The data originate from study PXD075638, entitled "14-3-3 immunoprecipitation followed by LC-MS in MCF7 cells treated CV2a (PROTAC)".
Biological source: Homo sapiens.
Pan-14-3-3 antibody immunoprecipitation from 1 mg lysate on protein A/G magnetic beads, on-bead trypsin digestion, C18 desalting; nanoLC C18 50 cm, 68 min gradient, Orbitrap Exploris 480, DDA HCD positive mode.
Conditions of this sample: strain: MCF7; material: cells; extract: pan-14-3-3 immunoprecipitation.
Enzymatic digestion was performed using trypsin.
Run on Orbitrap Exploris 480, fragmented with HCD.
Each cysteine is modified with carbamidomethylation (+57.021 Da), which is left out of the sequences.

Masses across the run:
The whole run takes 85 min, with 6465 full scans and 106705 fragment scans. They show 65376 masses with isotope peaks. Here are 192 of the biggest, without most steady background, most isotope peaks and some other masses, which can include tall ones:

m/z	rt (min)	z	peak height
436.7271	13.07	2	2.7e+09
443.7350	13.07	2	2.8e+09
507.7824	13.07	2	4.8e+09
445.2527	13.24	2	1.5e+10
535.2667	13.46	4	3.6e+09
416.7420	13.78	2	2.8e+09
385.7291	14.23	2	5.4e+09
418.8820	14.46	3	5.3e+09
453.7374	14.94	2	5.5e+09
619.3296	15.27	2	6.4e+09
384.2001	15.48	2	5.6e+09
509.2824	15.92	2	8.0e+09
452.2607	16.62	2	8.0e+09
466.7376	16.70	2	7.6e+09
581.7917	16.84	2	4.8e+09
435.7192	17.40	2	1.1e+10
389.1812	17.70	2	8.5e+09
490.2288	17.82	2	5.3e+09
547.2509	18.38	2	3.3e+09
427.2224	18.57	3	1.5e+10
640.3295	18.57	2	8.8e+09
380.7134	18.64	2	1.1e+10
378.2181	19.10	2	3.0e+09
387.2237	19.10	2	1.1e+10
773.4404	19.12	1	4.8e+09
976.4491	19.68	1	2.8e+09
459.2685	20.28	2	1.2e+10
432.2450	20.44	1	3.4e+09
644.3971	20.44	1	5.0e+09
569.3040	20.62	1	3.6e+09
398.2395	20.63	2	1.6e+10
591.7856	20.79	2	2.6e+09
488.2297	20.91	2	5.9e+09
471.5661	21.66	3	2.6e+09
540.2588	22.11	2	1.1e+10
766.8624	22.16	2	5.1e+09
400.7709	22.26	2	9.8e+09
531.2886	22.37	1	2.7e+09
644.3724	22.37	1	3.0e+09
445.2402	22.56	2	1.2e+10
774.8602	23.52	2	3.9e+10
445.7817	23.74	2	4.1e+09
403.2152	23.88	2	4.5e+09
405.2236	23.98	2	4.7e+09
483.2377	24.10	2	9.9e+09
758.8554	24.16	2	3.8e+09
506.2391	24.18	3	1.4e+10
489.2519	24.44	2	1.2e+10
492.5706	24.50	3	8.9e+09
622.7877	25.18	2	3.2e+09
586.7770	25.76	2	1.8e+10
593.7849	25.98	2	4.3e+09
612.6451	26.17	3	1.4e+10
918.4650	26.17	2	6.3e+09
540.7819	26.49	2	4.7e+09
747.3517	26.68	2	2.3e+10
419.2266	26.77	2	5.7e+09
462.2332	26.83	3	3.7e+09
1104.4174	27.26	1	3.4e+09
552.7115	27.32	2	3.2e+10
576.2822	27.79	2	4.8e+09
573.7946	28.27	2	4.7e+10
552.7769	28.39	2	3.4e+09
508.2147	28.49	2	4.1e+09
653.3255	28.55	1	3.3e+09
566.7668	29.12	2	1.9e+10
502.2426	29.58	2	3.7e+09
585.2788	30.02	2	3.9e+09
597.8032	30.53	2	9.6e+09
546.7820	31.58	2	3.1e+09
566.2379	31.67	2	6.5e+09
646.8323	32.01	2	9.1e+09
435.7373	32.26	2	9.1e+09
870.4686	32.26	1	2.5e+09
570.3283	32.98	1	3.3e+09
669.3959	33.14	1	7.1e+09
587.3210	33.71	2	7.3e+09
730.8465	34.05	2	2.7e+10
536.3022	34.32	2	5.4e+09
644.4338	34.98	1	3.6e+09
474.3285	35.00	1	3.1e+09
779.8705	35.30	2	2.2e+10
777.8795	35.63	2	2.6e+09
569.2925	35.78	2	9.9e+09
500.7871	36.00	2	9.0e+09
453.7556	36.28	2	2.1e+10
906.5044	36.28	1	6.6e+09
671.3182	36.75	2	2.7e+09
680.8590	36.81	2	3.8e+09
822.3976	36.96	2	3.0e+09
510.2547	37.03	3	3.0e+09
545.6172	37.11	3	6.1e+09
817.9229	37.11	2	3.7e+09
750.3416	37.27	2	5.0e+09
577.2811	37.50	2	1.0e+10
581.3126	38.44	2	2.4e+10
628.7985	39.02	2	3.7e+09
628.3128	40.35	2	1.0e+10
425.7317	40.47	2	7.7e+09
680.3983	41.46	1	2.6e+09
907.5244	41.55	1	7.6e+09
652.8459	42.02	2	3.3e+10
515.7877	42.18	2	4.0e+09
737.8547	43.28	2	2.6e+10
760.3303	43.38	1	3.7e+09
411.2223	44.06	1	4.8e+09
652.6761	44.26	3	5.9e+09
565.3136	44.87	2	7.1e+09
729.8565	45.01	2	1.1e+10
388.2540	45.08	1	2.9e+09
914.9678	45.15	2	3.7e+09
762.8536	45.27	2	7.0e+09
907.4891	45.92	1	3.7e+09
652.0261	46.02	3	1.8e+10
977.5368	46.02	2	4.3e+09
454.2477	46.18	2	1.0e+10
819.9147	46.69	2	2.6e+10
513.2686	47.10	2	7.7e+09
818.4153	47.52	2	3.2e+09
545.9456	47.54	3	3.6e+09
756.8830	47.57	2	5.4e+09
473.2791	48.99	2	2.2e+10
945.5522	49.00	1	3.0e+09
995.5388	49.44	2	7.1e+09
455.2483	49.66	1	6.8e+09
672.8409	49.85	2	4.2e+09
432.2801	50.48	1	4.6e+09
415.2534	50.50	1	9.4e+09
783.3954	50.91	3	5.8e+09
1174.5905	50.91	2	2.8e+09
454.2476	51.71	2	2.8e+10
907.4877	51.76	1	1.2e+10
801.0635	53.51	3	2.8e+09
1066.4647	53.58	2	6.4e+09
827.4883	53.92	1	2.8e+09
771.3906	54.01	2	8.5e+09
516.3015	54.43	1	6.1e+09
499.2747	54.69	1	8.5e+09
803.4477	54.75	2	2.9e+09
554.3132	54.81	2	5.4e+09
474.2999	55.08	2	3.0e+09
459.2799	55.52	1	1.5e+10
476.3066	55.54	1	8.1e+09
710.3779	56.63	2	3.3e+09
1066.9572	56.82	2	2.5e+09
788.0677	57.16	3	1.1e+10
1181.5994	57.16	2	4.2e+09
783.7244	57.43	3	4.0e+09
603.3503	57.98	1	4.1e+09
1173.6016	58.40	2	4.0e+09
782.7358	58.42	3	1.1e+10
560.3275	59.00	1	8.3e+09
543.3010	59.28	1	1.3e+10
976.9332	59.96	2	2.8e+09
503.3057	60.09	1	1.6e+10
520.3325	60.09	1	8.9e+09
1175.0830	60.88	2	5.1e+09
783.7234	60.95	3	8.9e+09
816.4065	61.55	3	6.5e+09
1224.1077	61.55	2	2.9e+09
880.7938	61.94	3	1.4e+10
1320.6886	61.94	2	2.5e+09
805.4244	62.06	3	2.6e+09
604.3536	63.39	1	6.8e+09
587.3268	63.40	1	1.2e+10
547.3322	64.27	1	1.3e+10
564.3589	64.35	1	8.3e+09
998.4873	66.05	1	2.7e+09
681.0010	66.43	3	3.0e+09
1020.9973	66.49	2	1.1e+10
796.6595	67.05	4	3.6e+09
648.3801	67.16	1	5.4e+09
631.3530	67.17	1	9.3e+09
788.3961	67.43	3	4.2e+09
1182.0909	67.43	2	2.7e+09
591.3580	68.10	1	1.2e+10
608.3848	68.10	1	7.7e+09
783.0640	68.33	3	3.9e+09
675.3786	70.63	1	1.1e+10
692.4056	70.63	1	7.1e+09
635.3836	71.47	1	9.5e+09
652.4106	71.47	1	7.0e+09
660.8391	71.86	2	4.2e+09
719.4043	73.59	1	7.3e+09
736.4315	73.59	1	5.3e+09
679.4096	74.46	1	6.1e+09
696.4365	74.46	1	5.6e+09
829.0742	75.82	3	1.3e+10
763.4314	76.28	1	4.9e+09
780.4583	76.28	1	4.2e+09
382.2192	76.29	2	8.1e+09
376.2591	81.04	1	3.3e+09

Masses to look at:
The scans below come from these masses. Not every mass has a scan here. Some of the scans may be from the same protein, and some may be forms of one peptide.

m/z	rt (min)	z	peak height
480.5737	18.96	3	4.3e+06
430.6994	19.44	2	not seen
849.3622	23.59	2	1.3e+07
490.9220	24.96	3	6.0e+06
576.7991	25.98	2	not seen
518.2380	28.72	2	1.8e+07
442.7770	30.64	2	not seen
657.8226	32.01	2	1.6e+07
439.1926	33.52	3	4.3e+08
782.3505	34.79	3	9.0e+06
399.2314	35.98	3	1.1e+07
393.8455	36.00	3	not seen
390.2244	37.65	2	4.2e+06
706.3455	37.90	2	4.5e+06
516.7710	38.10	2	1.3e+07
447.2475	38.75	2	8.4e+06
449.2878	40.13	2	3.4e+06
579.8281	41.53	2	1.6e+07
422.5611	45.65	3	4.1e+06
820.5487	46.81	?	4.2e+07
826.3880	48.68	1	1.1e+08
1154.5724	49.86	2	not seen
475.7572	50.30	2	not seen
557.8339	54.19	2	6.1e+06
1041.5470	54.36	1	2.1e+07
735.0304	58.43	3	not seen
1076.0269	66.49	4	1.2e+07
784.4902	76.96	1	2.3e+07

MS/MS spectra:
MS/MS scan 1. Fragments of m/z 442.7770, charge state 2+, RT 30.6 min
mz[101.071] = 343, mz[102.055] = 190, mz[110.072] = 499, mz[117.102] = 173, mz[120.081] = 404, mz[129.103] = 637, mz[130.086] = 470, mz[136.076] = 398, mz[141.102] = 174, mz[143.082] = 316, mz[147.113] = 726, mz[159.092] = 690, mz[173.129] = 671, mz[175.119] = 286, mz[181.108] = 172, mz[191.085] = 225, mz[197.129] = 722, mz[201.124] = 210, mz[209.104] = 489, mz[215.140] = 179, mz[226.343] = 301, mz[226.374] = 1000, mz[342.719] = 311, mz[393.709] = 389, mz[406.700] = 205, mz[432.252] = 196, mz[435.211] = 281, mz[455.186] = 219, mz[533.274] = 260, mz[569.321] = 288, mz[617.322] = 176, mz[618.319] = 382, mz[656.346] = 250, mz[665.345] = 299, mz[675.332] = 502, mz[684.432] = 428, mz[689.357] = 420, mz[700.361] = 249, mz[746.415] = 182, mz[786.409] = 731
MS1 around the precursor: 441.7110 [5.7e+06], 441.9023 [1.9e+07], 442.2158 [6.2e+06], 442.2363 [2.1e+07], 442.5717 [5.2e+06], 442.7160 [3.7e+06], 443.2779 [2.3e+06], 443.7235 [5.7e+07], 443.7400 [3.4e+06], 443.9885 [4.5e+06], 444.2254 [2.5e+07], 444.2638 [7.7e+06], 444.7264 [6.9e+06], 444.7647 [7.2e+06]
Possible peptides:
#1 TVPLVVEK [75%]
Source protein: Unconventional myosin-IXa (MYO9A, B2RTY4), if the peptide is right
Matched peaks: [(147.113, "y1"), (173.129, "a2"), (129.103, "y1-18"), (130.086, "y1-17"), (684.432, "y6"), (342.719, "y6(2+)"), (201.124, "b2"), (102.055, "immonium E")]

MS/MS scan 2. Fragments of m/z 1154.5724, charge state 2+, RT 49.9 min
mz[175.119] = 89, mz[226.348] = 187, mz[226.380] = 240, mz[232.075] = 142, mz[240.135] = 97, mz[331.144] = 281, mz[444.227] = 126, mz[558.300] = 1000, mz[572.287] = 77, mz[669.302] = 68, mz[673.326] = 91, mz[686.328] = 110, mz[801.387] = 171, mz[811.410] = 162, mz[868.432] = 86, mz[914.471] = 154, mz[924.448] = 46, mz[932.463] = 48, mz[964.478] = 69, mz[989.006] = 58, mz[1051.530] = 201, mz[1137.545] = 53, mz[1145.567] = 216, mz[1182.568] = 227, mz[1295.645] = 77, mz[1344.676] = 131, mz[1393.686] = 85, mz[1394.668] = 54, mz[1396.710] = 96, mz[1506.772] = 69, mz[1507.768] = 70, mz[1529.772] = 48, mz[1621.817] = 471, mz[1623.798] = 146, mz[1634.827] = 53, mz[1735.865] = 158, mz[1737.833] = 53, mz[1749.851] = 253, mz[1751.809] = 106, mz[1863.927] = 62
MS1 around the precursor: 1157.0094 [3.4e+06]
Possible peptides:
#1 ACVLQNPQTIMHIQDPASQR picked at isotope +1 [99%]
Source protein: NAD kinase (NADK, O95544)
Matched peaks: [(558.300, "y5"), (1621.817, "y14"), (331.144, "b3"), (1749.851, "b15"), (1182.568, "y10"), (1145.567, "precursor-17(2+)"), (1051.530, "y9"), (801.387, "y7"), (811.410, "y14(2+)"), (1735.865, "y15"), (914.471, "y8"), (232.075, "b2"), (444.227, "b4"), (686.328, "b6"), (1396.710, "y12"), (673.326, "y6"), (175.119, "y1"), (868.432, "y15(2+)"), (1393.686, "b12"), (1295.645, "y11"), (572.287, "b5"), (1507.768, "b13 M+1"), (1506.772, "b13"), (669.302, "b6-17"), (1863.927, "y16"), (989.006, "y17(2+)"), (1634.827, "b14"), (932.463, "y16(2+)")]

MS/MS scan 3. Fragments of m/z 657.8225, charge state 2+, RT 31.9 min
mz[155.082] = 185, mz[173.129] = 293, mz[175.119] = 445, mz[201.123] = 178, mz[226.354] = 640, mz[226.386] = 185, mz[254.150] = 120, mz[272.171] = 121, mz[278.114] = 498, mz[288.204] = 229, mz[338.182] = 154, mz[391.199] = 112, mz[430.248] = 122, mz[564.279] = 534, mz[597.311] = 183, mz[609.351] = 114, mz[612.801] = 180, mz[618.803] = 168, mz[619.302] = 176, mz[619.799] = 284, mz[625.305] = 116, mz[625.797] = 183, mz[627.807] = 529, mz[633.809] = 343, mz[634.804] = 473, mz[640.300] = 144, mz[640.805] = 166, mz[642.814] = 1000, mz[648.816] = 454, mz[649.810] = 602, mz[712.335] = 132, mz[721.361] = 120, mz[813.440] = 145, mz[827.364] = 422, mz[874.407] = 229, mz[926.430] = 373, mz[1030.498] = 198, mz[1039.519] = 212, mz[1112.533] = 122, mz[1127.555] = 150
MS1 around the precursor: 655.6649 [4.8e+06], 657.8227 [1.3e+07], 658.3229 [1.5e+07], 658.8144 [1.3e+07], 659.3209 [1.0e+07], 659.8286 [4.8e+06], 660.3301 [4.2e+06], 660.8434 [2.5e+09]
Possible peptides:
#1 LDSDAGFHSLPR [90%]
Source protein: NHS-like protein 1 (NHSL1, Q5SYE7)
Matched peaks: [(648.816, "precursor-18(2+)"), (175.119, "y1"), (201.123, "a2"), (813.440, "y7"), (272.171, "y2"), (609.351, "y5")]
Looks chimeric with: YNLVDDGHDLR, charge 2, m/z 658.81; its peaks: b2 278.114, y2 288.204, b3 391.199, y5 597.311, y6 712.335, y7 827.364, y8 926.430, y9 1039.519

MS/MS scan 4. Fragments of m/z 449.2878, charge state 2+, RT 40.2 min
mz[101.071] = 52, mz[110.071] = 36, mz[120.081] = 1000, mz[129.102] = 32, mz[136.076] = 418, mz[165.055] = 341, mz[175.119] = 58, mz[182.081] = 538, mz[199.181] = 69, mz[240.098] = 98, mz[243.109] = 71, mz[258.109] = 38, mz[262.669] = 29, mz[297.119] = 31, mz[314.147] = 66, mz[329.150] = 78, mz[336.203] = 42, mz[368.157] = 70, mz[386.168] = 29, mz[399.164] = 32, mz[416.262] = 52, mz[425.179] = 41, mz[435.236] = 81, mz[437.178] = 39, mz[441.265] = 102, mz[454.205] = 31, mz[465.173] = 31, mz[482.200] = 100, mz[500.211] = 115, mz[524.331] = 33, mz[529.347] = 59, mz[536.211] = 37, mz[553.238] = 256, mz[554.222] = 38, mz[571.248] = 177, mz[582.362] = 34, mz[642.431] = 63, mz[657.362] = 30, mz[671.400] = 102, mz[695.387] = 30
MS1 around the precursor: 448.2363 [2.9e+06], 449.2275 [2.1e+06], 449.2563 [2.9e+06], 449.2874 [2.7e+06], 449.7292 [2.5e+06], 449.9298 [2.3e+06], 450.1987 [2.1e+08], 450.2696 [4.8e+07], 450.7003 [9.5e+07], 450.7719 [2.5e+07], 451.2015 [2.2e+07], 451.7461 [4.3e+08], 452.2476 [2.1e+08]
Possible peptides:
#1 LIFHLVR [80%]
Source protein: Unconventional myosin-IXa (MYO9A, B2RTY4), if the peptide is right
Matched peaks: [(120.081, "immonium F"), (671.400, "y5"), (199.181, "a2"), (175.119, "y1"), (336.203, "y5(2+)"), (110.071, "immonium H"), (524.331, "y4"), (262.669, "y4(2+)")]

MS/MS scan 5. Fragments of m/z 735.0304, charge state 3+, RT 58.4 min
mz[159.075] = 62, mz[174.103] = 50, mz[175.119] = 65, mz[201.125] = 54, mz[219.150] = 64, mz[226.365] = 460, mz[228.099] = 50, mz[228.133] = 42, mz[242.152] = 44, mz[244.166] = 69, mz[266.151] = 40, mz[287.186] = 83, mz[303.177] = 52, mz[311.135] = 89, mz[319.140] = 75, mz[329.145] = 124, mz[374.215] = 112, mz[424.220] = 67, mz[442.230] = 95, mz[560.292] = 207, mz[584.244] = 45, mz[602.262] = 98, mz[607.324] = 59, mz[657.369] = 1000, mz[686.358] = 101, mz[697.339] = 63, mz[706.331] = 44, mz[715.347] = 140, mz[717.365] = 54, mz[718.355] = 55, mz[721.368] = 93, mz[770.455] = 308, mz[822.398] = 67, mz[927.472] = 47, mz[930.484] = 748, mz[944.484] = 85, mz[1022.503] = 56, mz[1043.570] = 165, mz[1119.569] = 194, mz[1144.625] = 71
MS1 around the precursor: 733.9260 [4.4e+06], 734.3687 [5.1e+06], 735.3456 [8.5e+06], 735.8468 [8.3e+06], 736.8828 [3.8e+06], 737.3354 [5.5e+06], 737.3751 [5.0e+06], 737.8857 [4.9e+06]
Possible peptides:
#1 GVFGGGGMGTYVPPGFPHPQSR picked at isotope +1 [60%]
Source protein: Rho GTPase-activating protein 32 (ARHGAP32, A7KAX9), if the peptide is right
Matched peaks: [(560.292, "y10(2+)"), (1119.569, "y10"), (721.368, "y6"), (175.119, "y1"), (1022.503, "y9")]

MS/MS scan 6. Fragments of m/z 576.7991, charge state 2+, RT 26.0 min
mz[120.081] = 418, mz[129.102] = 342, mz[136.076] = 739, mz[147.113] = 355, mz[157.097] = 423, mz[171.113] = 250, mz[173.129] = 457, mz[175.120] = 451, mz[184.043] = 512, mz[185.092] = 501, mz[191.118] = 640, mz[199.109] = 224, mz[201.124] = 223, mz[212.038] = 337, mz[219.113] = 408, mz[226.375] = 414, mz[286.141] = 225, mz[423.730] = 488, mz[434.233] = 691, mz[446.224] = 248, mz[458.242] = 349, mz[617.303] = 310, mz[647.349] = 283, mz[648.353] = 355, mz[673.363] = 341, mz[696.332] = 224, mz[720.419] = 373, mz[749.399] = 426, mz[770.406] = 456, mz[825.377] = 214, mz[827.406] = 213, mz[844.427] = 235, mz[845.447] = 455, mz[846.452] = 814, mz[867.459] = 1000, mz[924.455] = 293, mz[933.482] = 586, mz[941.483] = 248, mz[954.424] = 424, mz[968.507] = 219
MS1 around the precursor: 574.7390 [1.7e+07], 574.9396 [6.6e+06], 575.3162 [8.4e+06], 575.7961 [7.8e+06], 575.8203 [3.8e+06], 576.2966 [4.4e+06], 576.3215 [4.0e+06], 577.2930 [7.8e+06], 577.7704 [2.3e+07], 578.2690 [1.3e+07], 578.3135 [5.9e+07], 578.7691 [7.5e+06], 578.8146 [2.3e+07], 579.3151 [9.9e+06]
Possible peptides:
#1 SPTPPNLPSDK [99%]
Source protein: Rho GTPase-activating protein 32 (ARHGAP32, A7KAX9)
Matched peaks: [(867.459, "y8"), (434.233, "y8(2+)"), (185.092, "b2"), (770.406, "y7"), (157.097, "a2"), (147.113, "y1"), (129.102, "y1-18"), (446.224, "y4"), (286.141, "b3"), (968.507, "y9")]

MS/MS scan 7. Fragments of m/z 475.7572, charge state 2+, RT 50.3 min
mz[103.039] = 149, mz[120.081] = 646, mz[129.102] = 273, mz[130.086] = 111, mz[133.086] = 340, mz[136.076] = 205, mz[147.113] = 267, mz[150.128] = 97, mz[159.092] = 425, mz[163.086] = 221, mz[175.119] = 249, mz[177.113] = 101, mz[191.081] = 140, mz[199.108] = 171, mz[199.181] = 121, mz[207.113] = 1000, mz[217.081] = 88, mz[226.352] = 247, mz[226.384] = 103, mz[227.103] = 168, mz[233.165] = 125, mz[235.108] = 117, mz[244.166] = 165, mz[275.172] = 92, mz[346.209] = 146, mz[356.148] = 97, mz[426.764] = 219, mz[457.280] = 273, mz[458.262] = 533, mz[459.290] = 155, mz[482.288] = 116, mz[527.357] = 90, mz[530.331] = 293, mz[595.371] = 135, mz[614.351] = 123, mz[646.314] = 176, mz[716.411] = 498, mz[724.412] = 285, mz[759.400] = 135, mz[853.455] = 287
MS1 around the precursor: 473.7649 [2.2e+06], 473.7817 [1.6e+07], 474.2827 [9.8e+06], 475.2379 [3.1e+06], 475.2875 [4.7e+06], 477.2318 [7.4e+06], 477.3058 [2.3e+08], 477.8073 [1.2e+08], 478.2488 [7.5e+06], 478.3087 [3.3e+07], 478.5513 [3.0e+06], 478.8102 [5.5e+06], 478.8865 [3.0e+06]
Possible peptides:
#1 SFWALAQK [99%]
Source protein: Oxysterol-binding protein-related protein 7 (OSBPL7, Q9BZF2)
Matched peaks: [(207.113, "a2"), (120.081, "immonium F"), (716.411, "y6"), (159.092, "immonium W"), (530.331, "y5"), (129.102, "y1-18"), (147.113, "y1"), (459.290, "y4"), (346.209, "y3"), (235.108, "b2"), (130.086, "y1-17"), (275.172, "y2")]

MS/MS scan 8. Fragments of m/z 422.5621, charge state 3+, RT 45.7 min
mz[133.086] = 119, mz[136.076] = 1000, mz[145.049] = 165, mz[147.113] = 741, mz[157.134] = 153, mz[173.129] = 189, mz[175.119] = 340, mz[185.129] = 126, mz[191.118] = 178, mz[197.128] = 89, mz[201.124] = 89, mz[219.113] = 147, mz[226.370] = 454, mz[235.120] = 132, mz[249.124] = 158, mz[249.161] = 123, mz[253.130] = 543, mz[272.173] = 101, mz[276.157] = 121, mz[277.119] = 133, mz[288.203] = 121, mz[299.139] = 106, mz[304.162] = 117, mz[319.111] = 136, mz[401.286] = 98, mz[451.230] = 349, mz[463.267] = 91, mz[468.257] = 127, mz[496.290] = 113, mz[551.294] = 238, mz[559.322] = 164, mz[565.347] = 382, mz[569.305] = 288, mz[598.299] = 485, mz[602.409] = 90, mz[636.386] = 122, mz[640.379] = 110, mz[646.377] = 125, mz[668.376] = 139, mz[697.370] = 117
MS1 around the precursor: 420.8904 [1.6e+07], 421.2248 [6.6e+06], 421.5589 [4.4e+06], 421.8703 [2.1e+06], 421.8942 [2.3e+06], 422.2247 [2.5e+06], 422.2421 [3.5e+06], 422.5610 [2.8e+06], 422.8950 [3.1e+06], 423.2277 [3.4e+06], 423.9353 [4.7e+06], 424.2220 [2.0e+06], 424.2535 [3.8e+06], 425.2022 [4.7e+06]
Possible peptides:
#1 DRPVTVFFER [90%]
Source protein: Unconventional myosin-IXa (MYO9A, B2RTY4)
Matched peaks: [(598.299, "y4"), (451.230, "y3"), (175.119, "y1"), (569.305, "b5"), (551.294, "b5-18"), (668.376, "b6"), (468.257, "b4"), (697.370, "y5"), (304.162, "y2"), (640.379, "a6")]

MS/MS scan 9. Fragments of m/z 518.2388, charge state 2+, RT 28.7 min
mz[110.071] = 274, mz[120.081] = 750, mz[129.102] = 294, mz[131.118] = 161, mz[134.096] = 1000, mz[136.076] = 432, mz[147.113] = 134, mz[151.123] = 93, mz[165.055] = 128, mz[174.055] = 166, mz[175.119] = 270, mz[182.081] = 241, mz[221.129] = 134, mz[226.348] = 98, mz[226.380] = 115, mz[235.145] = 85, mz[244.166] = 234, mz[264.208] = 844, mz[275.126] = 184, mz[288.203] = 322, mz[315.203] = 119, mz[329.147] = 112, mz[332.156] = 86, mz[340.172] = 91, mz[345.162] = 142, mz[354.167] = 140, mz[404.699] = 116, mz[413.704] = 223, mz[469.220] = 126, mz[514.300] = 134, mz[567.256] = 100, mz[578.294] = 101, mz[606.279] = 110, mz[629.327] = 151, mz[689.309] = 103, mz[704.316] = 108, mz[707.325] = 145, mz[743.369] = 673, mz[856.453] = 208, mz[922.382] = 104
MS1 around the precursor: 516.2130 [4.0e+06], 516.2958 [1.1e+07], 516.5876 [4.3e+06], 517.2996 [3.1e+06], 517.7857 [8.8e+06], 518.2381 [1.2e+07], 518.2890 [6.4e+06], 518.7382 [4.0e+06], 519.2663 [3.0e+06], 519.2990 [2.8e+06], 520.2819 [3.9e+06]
Possible peptides: no confident match

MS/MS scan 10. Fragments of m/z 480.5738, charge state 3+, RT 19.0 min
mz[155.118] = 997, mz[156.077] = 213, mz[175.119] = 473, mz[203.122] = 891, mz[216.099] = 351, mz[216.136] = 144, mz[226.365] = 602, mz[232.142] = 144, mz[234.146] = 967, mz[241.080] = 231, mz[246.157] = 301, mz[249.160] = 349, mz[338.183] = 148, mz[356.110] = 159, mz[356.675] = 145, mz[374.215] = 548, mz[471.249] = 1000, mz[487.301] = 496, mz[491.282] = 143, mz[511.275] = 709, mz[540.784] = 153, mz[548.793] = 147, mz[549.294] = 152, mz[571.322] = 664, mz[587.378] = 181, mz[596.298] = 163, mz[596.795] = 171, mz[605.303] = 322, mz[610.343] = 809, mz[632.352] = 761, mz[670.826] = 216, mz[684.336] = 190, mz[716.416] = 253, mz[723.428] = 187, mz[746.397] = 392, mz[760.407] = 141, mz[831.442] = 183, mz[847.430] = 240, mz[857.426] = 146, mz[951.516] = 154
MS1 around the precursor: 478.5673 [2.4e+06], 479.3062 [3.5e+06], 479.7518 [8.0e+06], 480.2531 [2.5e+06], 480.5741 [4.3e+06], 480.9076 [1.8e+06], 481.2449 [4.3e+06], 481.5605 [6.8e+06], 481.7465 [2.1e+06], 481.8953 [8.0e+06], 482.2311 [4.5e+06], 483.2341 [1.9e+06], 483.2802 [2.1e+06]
Possible peptides:
#1 VMEENNIVHQAR [99%]
Source protein: Oxysterol-binding protein-related protein 7 (OSBPL7, Q9BZF2)
Matched peaks: [(203.122, "a2"), (610.343, "y5"), (511.275, "y4"), (374.215, "y3"), (175.119, "y1"), (605.303, "y10(2+)"), (246.157, "y2"), (670.826, "y11(2+)"), (723.428, "y6"), (596.795, "y10-17(2+)"), (596.298, "y10-18(2+)"), (951.516, "y8"), (540.784, "y9(2+)")]

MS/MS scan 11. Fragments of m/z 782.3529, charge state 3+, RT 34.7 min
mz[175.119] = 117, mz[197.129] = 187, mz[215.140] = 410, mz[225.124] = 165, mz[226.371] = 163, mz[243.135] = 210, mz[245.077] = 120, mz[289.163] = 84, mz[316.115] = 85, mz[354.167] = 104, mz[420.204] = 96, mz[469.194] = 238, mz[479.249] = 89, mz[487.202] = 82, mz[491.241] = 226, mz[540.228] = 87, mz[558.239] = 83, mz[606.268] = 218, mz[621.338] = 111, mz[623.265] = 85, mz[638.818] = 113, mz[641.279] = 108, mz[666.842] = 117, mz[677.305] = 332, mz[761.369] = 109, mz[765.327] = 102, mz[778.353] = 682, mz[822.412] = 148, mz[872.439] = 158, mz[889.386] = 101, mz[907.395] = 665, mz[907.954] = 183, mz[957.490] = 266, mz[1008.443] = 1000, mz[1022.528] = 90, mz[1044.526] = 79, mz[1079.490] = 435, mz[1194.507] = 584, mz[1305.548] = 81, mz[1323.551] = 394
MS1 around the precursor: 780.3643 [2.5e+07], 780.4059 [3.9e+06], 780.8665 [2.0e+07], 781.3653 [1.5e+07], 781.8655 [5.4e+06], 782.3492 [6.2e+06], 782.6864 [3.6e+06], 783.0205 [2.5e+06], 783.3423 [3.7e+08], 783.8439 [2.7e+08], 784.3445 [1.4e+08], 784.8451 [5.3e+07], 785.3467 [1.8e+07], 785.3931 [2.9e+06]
Possible peptides:
#1 EMEHNTVCAAGTSPVGEIGEEK [60%]
Source protein: Protein SON (SON, P18583), if the peptide is right
Matched peaks: [(957.490, "y9"), (761.369, "y7"), (479.249, "y9(2+)"), (1044.526, "y10")]
Looks chimeric with: ELEDATETADAMNR, charge 2, m/z 783.34; its peaks: y1 175.119, b2 243.135, y2 289.163, y3 420.204, b4 487.202, y4 491.241, b5 558.239, y5 606.268, y6 677.305, y7 778.353, y8 907.395, y9 1008.443, y11 1194.507, y12 1323.551

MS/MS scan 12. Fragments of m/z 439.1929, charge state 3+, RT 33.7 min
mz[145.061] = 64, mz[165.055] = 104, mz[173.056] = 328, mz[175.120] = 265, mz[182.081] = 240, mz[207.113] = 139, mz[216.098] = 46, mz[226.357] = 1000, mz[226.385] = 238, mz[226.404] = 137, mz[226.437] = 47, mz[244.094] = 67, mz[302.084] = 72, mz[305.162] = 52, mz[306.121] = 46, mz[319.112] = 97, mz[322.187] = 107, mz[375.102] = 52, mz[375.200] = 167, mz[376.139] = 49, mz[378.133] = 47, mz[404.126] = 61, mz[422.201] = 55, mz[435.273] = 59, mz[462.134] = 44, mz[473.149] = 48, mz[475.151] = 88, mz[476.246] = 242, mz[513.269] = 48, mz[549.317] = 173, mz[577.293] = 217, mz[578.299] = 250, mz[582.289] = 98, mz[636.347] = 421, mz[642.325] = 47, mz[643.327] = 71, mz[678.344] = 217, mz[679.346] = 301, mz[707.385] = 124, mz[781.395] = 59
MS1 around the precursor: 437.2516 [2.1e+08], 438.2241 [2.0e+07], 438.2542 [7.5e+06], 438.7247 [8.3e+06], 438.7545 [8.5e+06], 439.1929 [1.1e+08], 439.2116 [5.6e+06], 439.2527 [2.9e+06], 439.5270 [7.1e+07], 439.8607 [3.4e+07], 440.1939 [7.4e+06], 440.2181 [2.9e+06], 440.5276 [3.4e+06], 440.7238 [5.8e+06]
Possible peptides: no confident match

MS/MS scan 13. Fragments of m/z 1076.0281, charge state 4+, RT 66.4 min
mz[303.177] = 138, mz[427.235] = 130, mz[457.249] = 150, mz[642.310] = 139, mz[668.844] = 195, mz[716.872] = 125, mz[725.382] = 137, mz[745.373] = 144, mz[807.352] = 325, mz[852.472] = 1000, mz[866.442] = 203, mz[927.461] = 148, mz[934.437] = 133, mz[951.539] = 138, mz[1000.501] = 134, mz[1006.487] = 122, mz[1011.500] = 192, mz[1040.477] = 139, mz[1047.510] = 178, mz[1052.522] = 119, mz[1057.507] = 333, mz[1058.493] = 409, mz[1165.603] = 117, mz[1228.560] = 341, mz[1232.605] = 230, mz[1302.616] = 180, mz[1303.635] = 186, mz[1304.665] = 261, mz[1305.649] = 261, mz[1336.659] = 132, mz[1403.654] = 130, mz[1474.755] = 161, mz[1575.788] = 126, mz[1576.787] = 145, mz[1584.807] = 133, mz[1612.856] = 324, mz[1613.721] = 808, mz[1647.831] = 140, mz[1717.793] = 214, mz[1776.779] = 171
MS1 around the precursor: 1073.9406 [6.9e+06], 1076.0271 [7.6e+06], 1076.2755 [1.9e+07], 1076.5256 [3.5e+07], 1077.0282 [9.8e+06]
Possible peptides:
#1 HWNEGHATILSQDLDPHSPGEPALLSLCDSAVPLNAPANR picked at isotope +1 [55%]
Source protein: NHS-like protein 1 (NHSL1, Q5SYE7), if the peptide is right
Matched peaks: [(852.472, "y8"), (1717.793, "b15"), (457.249, "y4"), (951.539, "y9")]

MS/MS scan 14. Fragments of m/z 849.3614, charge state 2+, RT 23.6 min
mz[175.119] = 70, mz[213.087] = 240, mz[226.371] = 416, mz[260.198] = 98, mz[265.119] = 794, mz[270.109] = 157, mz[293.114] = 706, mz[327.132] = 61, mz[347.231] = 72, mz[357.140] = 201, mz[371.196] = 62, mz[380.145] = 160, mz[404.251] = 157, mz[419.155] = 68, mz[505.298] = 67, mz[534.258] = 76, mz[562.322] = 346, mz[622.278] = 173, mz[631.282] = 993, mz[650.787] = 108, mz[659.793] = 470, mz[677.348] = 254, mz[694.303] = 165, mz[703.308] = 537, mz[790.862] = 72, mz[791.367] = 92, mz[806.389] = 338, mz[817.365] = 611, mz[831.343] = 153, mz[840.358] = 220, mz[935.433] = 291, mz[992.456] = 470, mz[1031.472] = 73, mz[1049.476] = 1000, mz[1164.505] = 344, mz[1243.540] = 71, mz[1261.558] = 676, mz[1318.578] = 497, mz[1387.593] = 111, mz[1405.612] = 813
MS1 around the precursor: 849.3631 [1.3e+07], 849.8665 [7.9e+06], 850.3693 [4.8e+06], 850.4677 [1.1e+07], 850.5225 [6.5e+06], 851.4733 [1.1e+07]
Possible peptides:
#1 YESGPDGGEEDGTGSLK [99%]
Source protein: Isoform N of Kinesin light chain 1 (KLC1, Q07866-6)
Matched peaks: [(1049.476, "y11"), (631.282, "y13(2+)"), (1405.612, "y15"), (265.119, "a2"), (293.114, "b2"), (1261.558, "y13"), (703.308, "y15(2+)"), (1318.578, "y14"), (659.793, "y14(2+)"), (992.456, "y10"), (562.322, "y6"), (1164.505, "y12"), (806.389, "y8"), (935.433, "y9"), (677.348, "y7"), (213.087, "int PD"), (840.358, "precursor-18(2+)"), (357.140, "int SGPD"), (622.278, "y13-18(2+)"), (694.303, "y15-18(2+)"), (380.145, "b3"), (404.251, "y4"), (270.109, "int GPD"), (1387.593, "y15-18"), (650.787, "y14-18(2+)"), (260.198, "y2"), (1031.472, "y11-18"), (347.231, "y3"), (1243.540, "y13-18"), (419.155, "b4-18"), (505.298, "y5"), (327.132, "int GPDG")]

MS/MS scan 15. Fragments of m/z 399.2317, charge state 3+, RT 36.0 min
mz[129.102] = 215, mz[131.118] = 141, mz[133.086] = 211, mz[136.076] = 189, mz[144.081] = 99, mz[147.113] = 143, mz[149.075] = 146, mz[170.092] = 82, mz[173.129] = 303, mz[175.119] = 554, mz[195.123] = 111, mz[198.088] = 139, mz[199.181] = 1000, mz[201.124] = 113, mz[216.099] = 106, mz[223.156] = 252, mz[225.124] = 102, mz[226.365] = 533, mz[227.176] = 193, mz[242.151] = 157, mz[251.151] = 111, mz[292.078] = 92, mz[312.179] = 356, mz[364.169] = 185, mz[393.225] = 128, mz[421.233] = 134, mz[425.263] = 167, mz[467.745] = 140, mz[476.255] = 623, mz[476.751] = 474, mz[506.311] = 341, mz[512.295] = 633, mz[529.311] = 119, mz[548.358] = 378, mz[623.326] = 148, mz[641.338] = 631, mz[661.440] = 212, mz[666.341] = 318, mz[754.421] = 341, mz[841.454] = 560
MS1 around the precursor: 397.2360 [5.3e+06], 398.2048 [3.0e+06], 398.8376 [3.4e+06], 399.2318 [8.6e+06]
Possible peptides:
#1 LLQSLESLHR [99%]
Source protein: Oxysterol-binding protein-related protein 7 (OSBPL7, Q9BZF2)
Matched peaks: [(199.181, "a2"), (512.295, "y4"), (641.338, "y5"), (476.255, "y8-18(2+)"), (841.454, "y7"), (175.119, "y1"), (476.751, "y8-17(2+)"), (312.179, "y2"), (754.421, "y6"), (173.129, "int SL-28"), (223.156, "int LH-28"), (227.176, "b2"), (425.263, "y3"), (242.151, "int LQ"), (623.326, "y5-18"), (198.088, "int QS-18"), (421.233, "y7(2+)"), (393.225, "precursor-18(3+)"), (201.124, "int SL"), (251.151, "int LH"), (216.099, "int QS")]

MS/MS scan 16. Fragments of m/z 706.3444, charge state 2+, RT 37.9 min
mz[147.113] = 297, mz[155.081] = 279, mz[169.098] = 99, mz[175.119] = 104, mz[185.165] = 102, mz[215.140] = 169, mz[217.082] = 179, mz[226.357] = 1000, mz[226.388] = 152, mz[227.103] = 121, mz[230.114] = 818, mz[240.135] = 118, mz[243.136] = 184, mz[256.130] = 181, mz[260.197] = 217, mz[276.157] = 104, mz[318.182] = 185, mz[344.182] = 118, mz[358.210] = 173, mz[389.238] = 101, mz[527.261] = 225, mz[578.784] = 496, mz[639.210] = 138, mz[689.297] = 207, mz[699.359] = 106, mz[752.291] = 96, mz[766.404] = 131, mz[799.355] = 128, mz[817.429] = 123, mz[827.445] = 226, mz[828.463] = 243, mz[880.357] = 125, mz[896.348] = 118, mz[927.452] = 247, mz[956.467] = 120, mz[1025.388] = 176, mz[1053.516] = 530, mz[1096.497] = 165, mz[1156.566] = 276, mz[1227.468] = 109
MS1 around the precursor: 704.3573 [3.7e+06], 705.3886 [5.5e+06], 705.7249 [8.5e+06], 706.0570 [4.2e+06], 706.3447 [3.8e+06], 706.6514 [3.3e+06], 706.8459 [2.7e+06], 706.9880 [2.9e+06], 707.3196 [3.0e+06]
Possible peptides:
#1 GPTPGGQCIWKPN [70%]
Source protein: Oxysterol-binding protein-related protein 7 (OSBPL7, Q9BZF2), if the peptide is right
Matched peaks: [(230.114, "y2"), (578.784, "y10(2+)"), (155.081, "b2"), (1156.566, "y10"), (527.261, "y4-17"), (256.130, "b3"), (358.210, "y3")]

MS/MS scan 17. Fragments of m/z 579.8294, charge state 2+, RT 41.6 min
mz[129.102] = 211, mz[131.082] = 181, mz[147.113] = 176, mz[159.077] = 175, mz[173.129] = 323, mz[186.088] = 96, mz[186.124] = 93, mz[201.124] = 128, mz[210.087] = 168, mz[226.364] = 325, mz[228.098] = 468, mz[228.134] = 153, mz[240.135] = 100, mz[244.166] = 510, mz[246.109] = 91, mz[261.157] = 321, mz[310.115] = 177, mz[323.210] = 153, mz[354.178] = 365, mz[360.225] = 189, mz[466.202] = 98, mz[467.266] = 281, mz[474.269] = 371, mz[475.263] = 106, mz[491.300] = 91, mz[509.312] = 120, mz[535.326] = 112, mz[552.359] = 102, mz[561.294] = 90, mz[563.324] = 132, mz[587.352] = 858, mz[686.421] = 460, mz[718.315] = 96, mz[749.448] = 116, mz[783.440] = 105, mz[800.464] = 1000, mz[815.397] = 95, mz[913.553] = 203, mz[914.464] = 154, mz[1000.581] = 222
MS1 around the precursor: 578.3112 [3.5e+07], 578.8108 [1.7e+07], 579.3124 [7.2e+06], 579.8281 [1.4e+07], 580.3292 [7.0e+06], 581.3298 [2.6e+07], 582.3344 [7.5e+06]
Possible peptides:
#1 ASSLNVLNVGGK [99%]
Source protein: Isoform N of Kinesin light chain 1 (KLC1, Q07866-6) (or a close relative)
Matched peaks: [(800.464, "y8"), (587.352, "y6"), (228.098, "b3-18"), (686.421, "y7"), (474.269, "y5"), (173.129, "int SL-28"), (261.157, "y3"), (1000.581, "y10"), (129.102, "y1-18"), (913.553, "y9"), (360.225, "y4"), (131.082, "a2"), (147.113, "y1"), (159.077, "b2"), (228.134, "int LN"), (201.124, "int SL"), (783.440, "y8-17"), (186.124, "y2-18"), (246.109, "b3")]

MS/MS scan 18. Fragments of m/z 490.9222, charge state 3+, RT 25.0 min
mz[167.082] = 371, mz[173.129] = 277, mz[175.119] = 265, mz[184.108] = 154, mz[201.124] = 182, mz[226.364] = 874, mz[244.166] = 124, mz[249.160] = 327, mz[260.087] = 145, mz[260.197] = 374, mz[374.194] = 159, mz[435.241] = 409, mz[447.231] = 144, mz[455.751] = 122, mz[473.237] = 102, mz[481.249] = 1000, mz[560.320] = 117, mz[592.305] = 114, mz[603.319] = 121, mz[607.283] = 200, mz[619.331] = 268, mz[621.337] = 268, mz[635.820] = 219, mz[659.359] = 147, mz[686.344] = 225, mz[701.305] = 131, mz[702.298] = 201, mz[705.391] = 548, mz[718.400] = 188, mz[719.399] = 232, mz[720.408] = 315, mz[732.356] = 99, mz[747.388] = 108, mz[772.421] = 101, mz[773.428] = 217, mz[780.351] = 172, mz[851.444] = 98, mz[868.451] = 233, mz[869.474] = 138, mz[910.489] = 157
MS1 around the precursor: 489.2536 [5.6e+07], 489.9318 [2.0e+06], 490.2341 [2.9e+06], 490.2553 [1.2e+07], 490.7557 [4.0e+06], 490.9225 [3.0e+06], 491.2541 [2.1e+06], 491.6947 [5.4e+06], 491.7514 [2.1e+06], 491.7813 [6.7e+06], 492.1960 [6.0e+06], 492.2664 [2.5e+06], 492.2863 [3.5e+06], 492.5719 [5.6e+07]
Possible peptides:
#1 VTSCIHNVLSGQR [99%]
Source protein: Oxysterol-binding protein-related protein 7 (OSBPL7, Q9BZF2)
Matched peaks: [(173.129, "a2"), (175.119, "y1"), (686.344, "y12(2+)"), (635.820, "y11(2+)"), (773.428, "y7"), (201.124, "b2"), (910.489, "y8"), (447.231, "y4"), (455.751, "y8(2+)"), (560.320, "y5"), (592.305, "y10(2+)")]

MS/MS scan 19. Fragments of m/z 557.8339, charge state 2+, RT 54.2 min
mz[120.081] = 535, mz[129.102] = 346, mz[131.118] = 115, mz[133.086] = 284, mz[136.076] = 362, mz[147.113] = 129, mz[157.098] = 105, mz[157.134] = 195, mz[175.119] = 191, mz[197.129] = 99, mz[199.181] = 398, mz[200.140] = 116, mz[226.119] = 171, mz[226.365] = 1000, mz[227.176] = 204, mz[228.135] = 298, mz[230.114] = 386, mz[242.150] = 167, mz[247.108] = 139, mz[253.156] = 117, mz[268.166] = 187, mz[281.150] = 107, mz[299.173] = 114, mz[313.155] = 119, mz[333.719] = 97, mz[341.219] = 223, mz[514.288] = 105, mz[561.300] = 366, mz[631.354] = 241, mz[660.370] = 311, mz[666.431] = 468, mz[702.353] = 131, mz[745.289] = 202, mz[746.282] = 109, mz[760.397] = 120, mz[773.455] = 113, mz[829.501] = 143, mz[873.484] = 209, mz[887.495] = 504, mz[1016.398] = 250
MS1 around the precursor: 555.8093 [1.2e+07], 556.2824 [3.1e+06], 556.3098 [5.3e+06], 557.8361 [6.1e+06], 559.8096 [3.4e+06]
Possible peptides:
#1 VSVYPLAPLR [80%]
#2 LINLVGESLR picked at isotope +1 [10%]
The evidence is split between these peptides.
Source protein: Nuclear exosome regulator NRDE2 (NRDE2, Q9H7Z3), if the peptide is right
Matched peaks (best match): [(666.431, "y6"), (136.076, "immonium Y"), (175.119, "y1"), (268.166, "b3-18"), (829.501, "y7"), (333.719, "y6(2+)")]

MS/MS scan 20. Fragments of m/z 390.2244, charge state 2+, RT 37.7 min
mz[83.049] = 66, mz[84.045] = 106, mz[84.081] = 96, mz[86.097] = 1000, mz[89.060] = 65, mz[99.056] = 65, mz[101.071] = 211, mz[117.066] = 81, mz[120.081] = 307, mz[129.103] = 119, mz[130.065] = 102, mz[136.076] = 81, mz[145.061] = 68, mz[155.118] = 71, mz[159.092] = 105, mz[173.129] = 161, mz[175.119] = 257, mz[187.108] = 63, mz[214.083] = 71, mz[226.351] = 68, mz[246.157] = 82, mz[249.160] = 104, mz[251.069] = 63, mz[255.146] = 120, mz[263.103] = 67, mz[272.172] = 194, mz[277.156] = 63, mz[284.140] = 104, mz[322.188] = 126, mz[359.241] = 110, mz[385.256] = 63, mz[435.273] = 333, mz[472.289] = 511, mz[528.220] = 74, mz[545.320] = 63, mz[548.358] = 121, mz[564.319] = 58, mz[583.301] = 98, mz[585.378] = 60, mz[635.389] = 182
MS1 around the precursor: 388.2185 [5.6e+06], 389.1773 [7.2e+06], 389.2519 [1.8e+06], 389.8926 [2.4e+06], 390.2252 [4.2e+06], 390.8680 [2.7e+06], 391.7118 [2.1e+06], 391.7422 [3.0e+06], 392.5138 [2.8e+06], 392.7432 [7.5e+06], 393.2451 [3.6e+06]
Possible peptides:
#1 GSSLLFR [85%]
Matched peaks: [(86.097, "immonium L/I"), (435.273, "y3"), (120.081, "immonium F"), (175.119, "y1"), (635.389, "y5"), (322.188, "y2"), (548.358, "y4"), (117.066, "a2"), (214.083, "b3-18"), (145.061, "b2")]
Looks chimeric with: GNKPWISLPR, charge 3, m/z 389.89; its peaks: y2 272.172, y3 385.256, y4 472.289, b5 583.301, y5 585.378

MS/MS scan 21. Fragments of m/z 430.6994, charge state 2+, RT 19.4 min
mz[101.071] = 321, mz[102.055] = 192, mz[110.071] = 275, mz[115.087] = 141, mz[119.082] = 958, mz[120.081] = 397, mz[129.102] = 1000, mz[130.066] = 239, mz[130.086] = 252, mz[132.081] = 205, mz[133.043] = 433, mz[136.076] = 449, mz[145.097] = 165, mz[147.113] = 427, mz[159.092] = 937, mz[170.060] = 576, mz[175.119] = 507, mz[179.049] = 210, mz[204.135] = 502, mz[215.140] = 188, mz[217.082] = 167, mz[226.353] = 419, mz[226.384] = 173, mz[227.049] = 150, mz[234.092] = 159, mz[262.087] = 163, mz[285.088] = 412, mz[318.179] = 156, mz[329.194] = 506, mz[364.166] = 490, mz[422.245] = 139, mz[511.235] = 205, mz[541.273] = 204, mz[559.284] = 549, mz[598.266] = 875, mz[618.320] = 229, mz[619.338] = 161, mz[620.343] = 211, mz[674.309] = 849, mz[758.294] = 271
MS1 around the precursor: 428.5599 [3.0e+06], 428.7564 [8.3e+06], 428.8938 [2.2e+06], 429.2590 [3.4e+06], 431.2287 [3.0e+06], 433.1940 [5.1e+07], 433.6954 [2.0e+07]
Possible peptides:
#1 WDETPGR [80%]
Source protein: Splicing factor 3B subunit 1 (SF3B1, O75533), if the peptide is right
Matched peaks: [(159.092, "immonium W"), (674.309, "y6"), (559.284, "y5"), (175.119, "y1"), (329.194, "y3"), (541.273, "y5-18"), (102.055, "immonium E")]

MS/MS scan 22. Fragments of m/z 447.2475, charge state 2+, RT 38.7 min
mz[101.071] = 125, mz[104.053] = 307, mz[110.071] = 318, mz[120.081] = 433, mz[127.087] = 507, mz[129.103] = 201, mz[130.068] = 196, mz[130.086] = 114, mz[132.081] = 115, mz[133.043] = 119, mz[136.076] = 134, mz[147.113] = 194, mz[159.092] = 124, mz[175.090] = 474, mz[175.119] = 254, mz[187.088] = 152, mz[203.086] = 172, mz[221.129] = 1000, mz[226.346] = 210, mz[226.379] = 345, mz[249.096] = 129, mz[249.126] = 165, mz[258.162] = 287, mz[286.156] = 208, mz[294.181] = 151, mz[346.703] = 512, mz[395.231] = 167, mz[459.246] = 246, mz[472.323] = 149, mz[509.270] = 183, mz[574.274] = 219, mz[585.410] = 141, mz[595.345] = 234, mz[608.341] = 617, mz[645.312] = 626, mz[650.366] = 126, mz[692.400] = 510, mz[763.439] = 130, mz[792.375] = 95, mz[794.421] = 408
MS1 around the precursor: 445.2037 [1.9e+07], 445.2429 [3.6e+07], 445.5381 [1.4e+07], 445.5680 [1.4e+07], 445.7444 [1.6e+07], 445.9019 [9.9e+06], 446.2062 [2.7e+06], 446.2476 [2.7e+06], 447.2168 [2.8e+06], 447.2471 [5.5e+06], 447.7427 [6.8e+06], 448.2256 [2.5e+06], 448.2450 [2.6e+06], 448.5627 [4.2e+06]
Possible peptides:
#1 VWVNTFK [99%]
Source protein: Unconventional myosin-IXa (MYO9A, B2RTY4)
Matched peaks: [(608.341, "y5"), (120.081, "immonium F"), (794.421, "y6"), (258.162, "a2"), (286.156, "b2"), (129.103, "y1-18"), (147.113, "y1"), (509.270, "y4"), (395.231, "y3"), (294.181, "y2"), (159.092, "immonium W"), (130.086, "y1-17")]

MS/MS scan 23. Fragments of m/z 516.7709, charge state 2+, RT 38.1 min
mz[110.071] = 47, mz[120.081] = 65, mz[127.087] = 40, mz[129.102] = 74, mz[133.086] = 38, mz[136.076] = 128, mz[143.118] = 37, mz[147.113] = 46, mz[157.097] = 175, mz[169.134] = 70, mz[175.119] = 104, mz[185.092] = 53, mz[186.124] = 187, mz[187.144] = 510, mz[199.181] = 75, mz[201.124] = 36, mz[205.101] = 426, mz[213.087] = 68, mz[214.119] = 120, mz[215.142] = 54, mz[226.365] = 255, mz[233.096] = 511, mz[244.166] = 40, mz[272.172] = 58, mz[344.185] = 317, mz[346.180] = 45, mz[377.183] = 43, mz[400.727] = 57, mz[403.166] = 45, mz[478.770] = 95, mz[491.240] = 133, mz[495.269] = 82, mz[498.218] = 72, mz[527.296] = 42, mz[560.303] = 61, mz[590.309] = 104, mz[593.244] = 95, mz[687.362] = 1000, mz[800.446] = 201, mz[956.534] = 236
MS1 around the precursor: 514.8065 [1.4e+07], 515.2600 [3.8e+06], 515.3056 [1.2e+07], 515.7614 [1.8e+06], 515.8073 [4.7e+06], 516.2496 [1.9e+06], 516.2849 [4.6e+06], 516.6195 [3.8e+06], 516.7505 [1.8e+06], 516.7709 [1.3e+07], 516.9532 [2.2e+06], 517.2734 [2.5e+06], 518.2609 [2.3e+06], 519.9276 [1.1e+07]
Possible peptides:
#1 TMLPVGCVR [99%]
Source protein: Folliculin (FLCN, Q8NFG4)
Matched peaks: [(687.362, "y6"), (233.096, "b2"), (205.101, "a2"), (344.185, "y6(2+)"), (800.446, "y7"), (157.097, "int VG"), (491.240, "y4"), (175.119, "y1"), (590.309, "y5"), (129.102, "int VG-28"), (400.727, "y7(2+)"), (346.180, "b3")]

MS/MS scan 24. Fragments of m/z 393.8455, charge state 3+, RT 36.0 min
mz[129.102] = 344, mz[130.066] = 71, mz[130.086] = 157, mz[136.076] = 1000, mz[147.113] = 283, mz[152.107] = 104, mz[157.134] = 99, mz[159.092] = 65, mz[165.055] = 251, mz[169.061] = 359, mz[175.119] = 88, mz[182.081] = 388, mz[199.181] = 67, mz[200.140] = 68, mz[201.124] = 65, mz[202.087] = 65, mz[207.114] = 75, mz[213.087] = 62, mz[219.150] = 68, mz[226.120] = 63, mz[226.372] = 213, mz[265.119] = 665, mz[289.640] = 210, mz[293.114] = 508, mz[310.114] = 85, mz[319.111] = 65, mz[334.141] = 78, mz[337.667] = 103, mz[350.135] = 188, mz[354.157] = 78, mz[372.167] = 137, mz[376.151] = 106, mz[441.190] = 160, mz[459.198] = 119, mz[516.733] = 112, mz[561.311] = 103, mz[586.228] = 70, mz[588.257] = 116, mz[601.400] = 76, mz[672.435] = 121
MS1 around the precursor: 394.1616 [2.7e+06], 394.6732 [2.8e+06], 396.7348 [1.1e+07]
Possible peptides:
#1 FGDHFEWNK [90%]
Source protein: Oxysterol-binding protein-related protein 7 (OSBPL7, Q9BZF2) (or a close relative)
Matched peaks: [(129.102, "y1-18"), (147.113, "y1"), (130.086, "y1-17"), (516.733, "y8(2+)"), (159.092, "immonium W")]

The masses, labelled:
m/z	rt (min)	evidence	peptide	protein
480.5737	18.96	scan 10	VMEENNIVHQAR	OSBPL7
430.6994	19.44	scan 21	WDETPGR (uncertain)	SF3B1, if the peptide is right
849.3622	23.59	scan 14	YESGPDGGEEDGTGSLK	KLC1
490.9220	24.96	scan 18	VTSCIHNVLSGQR	OSBPL7
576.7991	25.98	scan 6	SPTPPNLPSDK	ARHGAP32
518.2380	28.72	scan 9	unknown	-
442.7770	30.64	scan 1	TVPLVVEK (uncertain)	MYO9A, if the peptide is right
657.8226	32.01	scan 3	LDSDAGFHSLPR	NHSL1
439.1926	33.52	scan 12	unknown	-
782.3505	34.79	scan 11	EMEHNTVCAAGTSPVGEIGEEK (uncertain)	SON, if the peptide is right
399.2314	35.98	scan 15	LLQSLESLHR	OSBPL7
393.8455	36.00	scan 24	FGDHFEWNK	OSBPL7 (or a close relative)
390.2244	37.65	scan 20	GSSLLFR	-
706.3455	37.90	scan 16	GPTPGGQCIWKPN (uncertain)	OSBPL7, if the peptide is right
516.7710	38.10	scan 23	TMLPVGCVR	FLCN
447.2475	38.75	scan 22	VWVNTFK	MYO9A
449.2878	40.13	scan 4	LIFHLVR (uncertain)	MYO9A, if the peptide is right
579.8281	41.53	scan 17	ASSLNVLNVGGK	KLC1 (or a close relative)
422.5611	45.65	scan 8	DRPVTVFFER	MYO9A
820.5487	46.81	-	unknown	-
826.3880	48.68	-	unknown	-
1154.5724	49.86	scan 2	ACVLQNPQTIMHIQDPASQR picked at isotope +1	NADK
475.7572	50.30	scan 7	SFWALAQK	OSBPL7
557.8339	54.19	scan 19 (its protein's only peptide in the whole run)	VSVYPLAPLR (uncertain)	NRDE2, if the peptide is right (rests on one peptide)
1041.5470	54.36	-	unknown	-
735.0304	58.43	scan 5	GVFGGGGMGTYVPPGFPHPQSR picked at isotope +1 (uncertain)	ARHGAP32, if the peptide is right
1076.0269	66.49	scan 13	HWNEGHATILSQDLDPHSPGEPALLSLCDSAVPLNAPANR picked at isotope +1 (uncertain)	NHSL1, if the peptide is right
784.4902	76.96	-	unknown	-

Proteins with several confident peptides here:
- Scans 7, 10, 15, 18 and 24: 5 peptides of Oxysterol-binding protein-related protein 7 (OSBPL7, Q9BZF2). These scans cover residues 214-223, 302-309, 628-649 and 793-804 of its 842 residues. 1 of the peptides could also come from a close relative. Scan 16 may belong here too.
- Scans 8 and 22: 2 peptides of Unconventional myosin-IXa (MYO9A, B2RTY4). These scans cover residues 1598-1607 and 1952-1958 of its 2548 residues. Scans 1 and 4 may belong here too.
- Scans 14 and 17: 2 peptides of Isoform N of Kinesin light chain 1 (KLC1, Q07866-6). These scans cover residues 532-548 and 589-600 of its 628 residues. 1 of the peptides could also come from a close relative.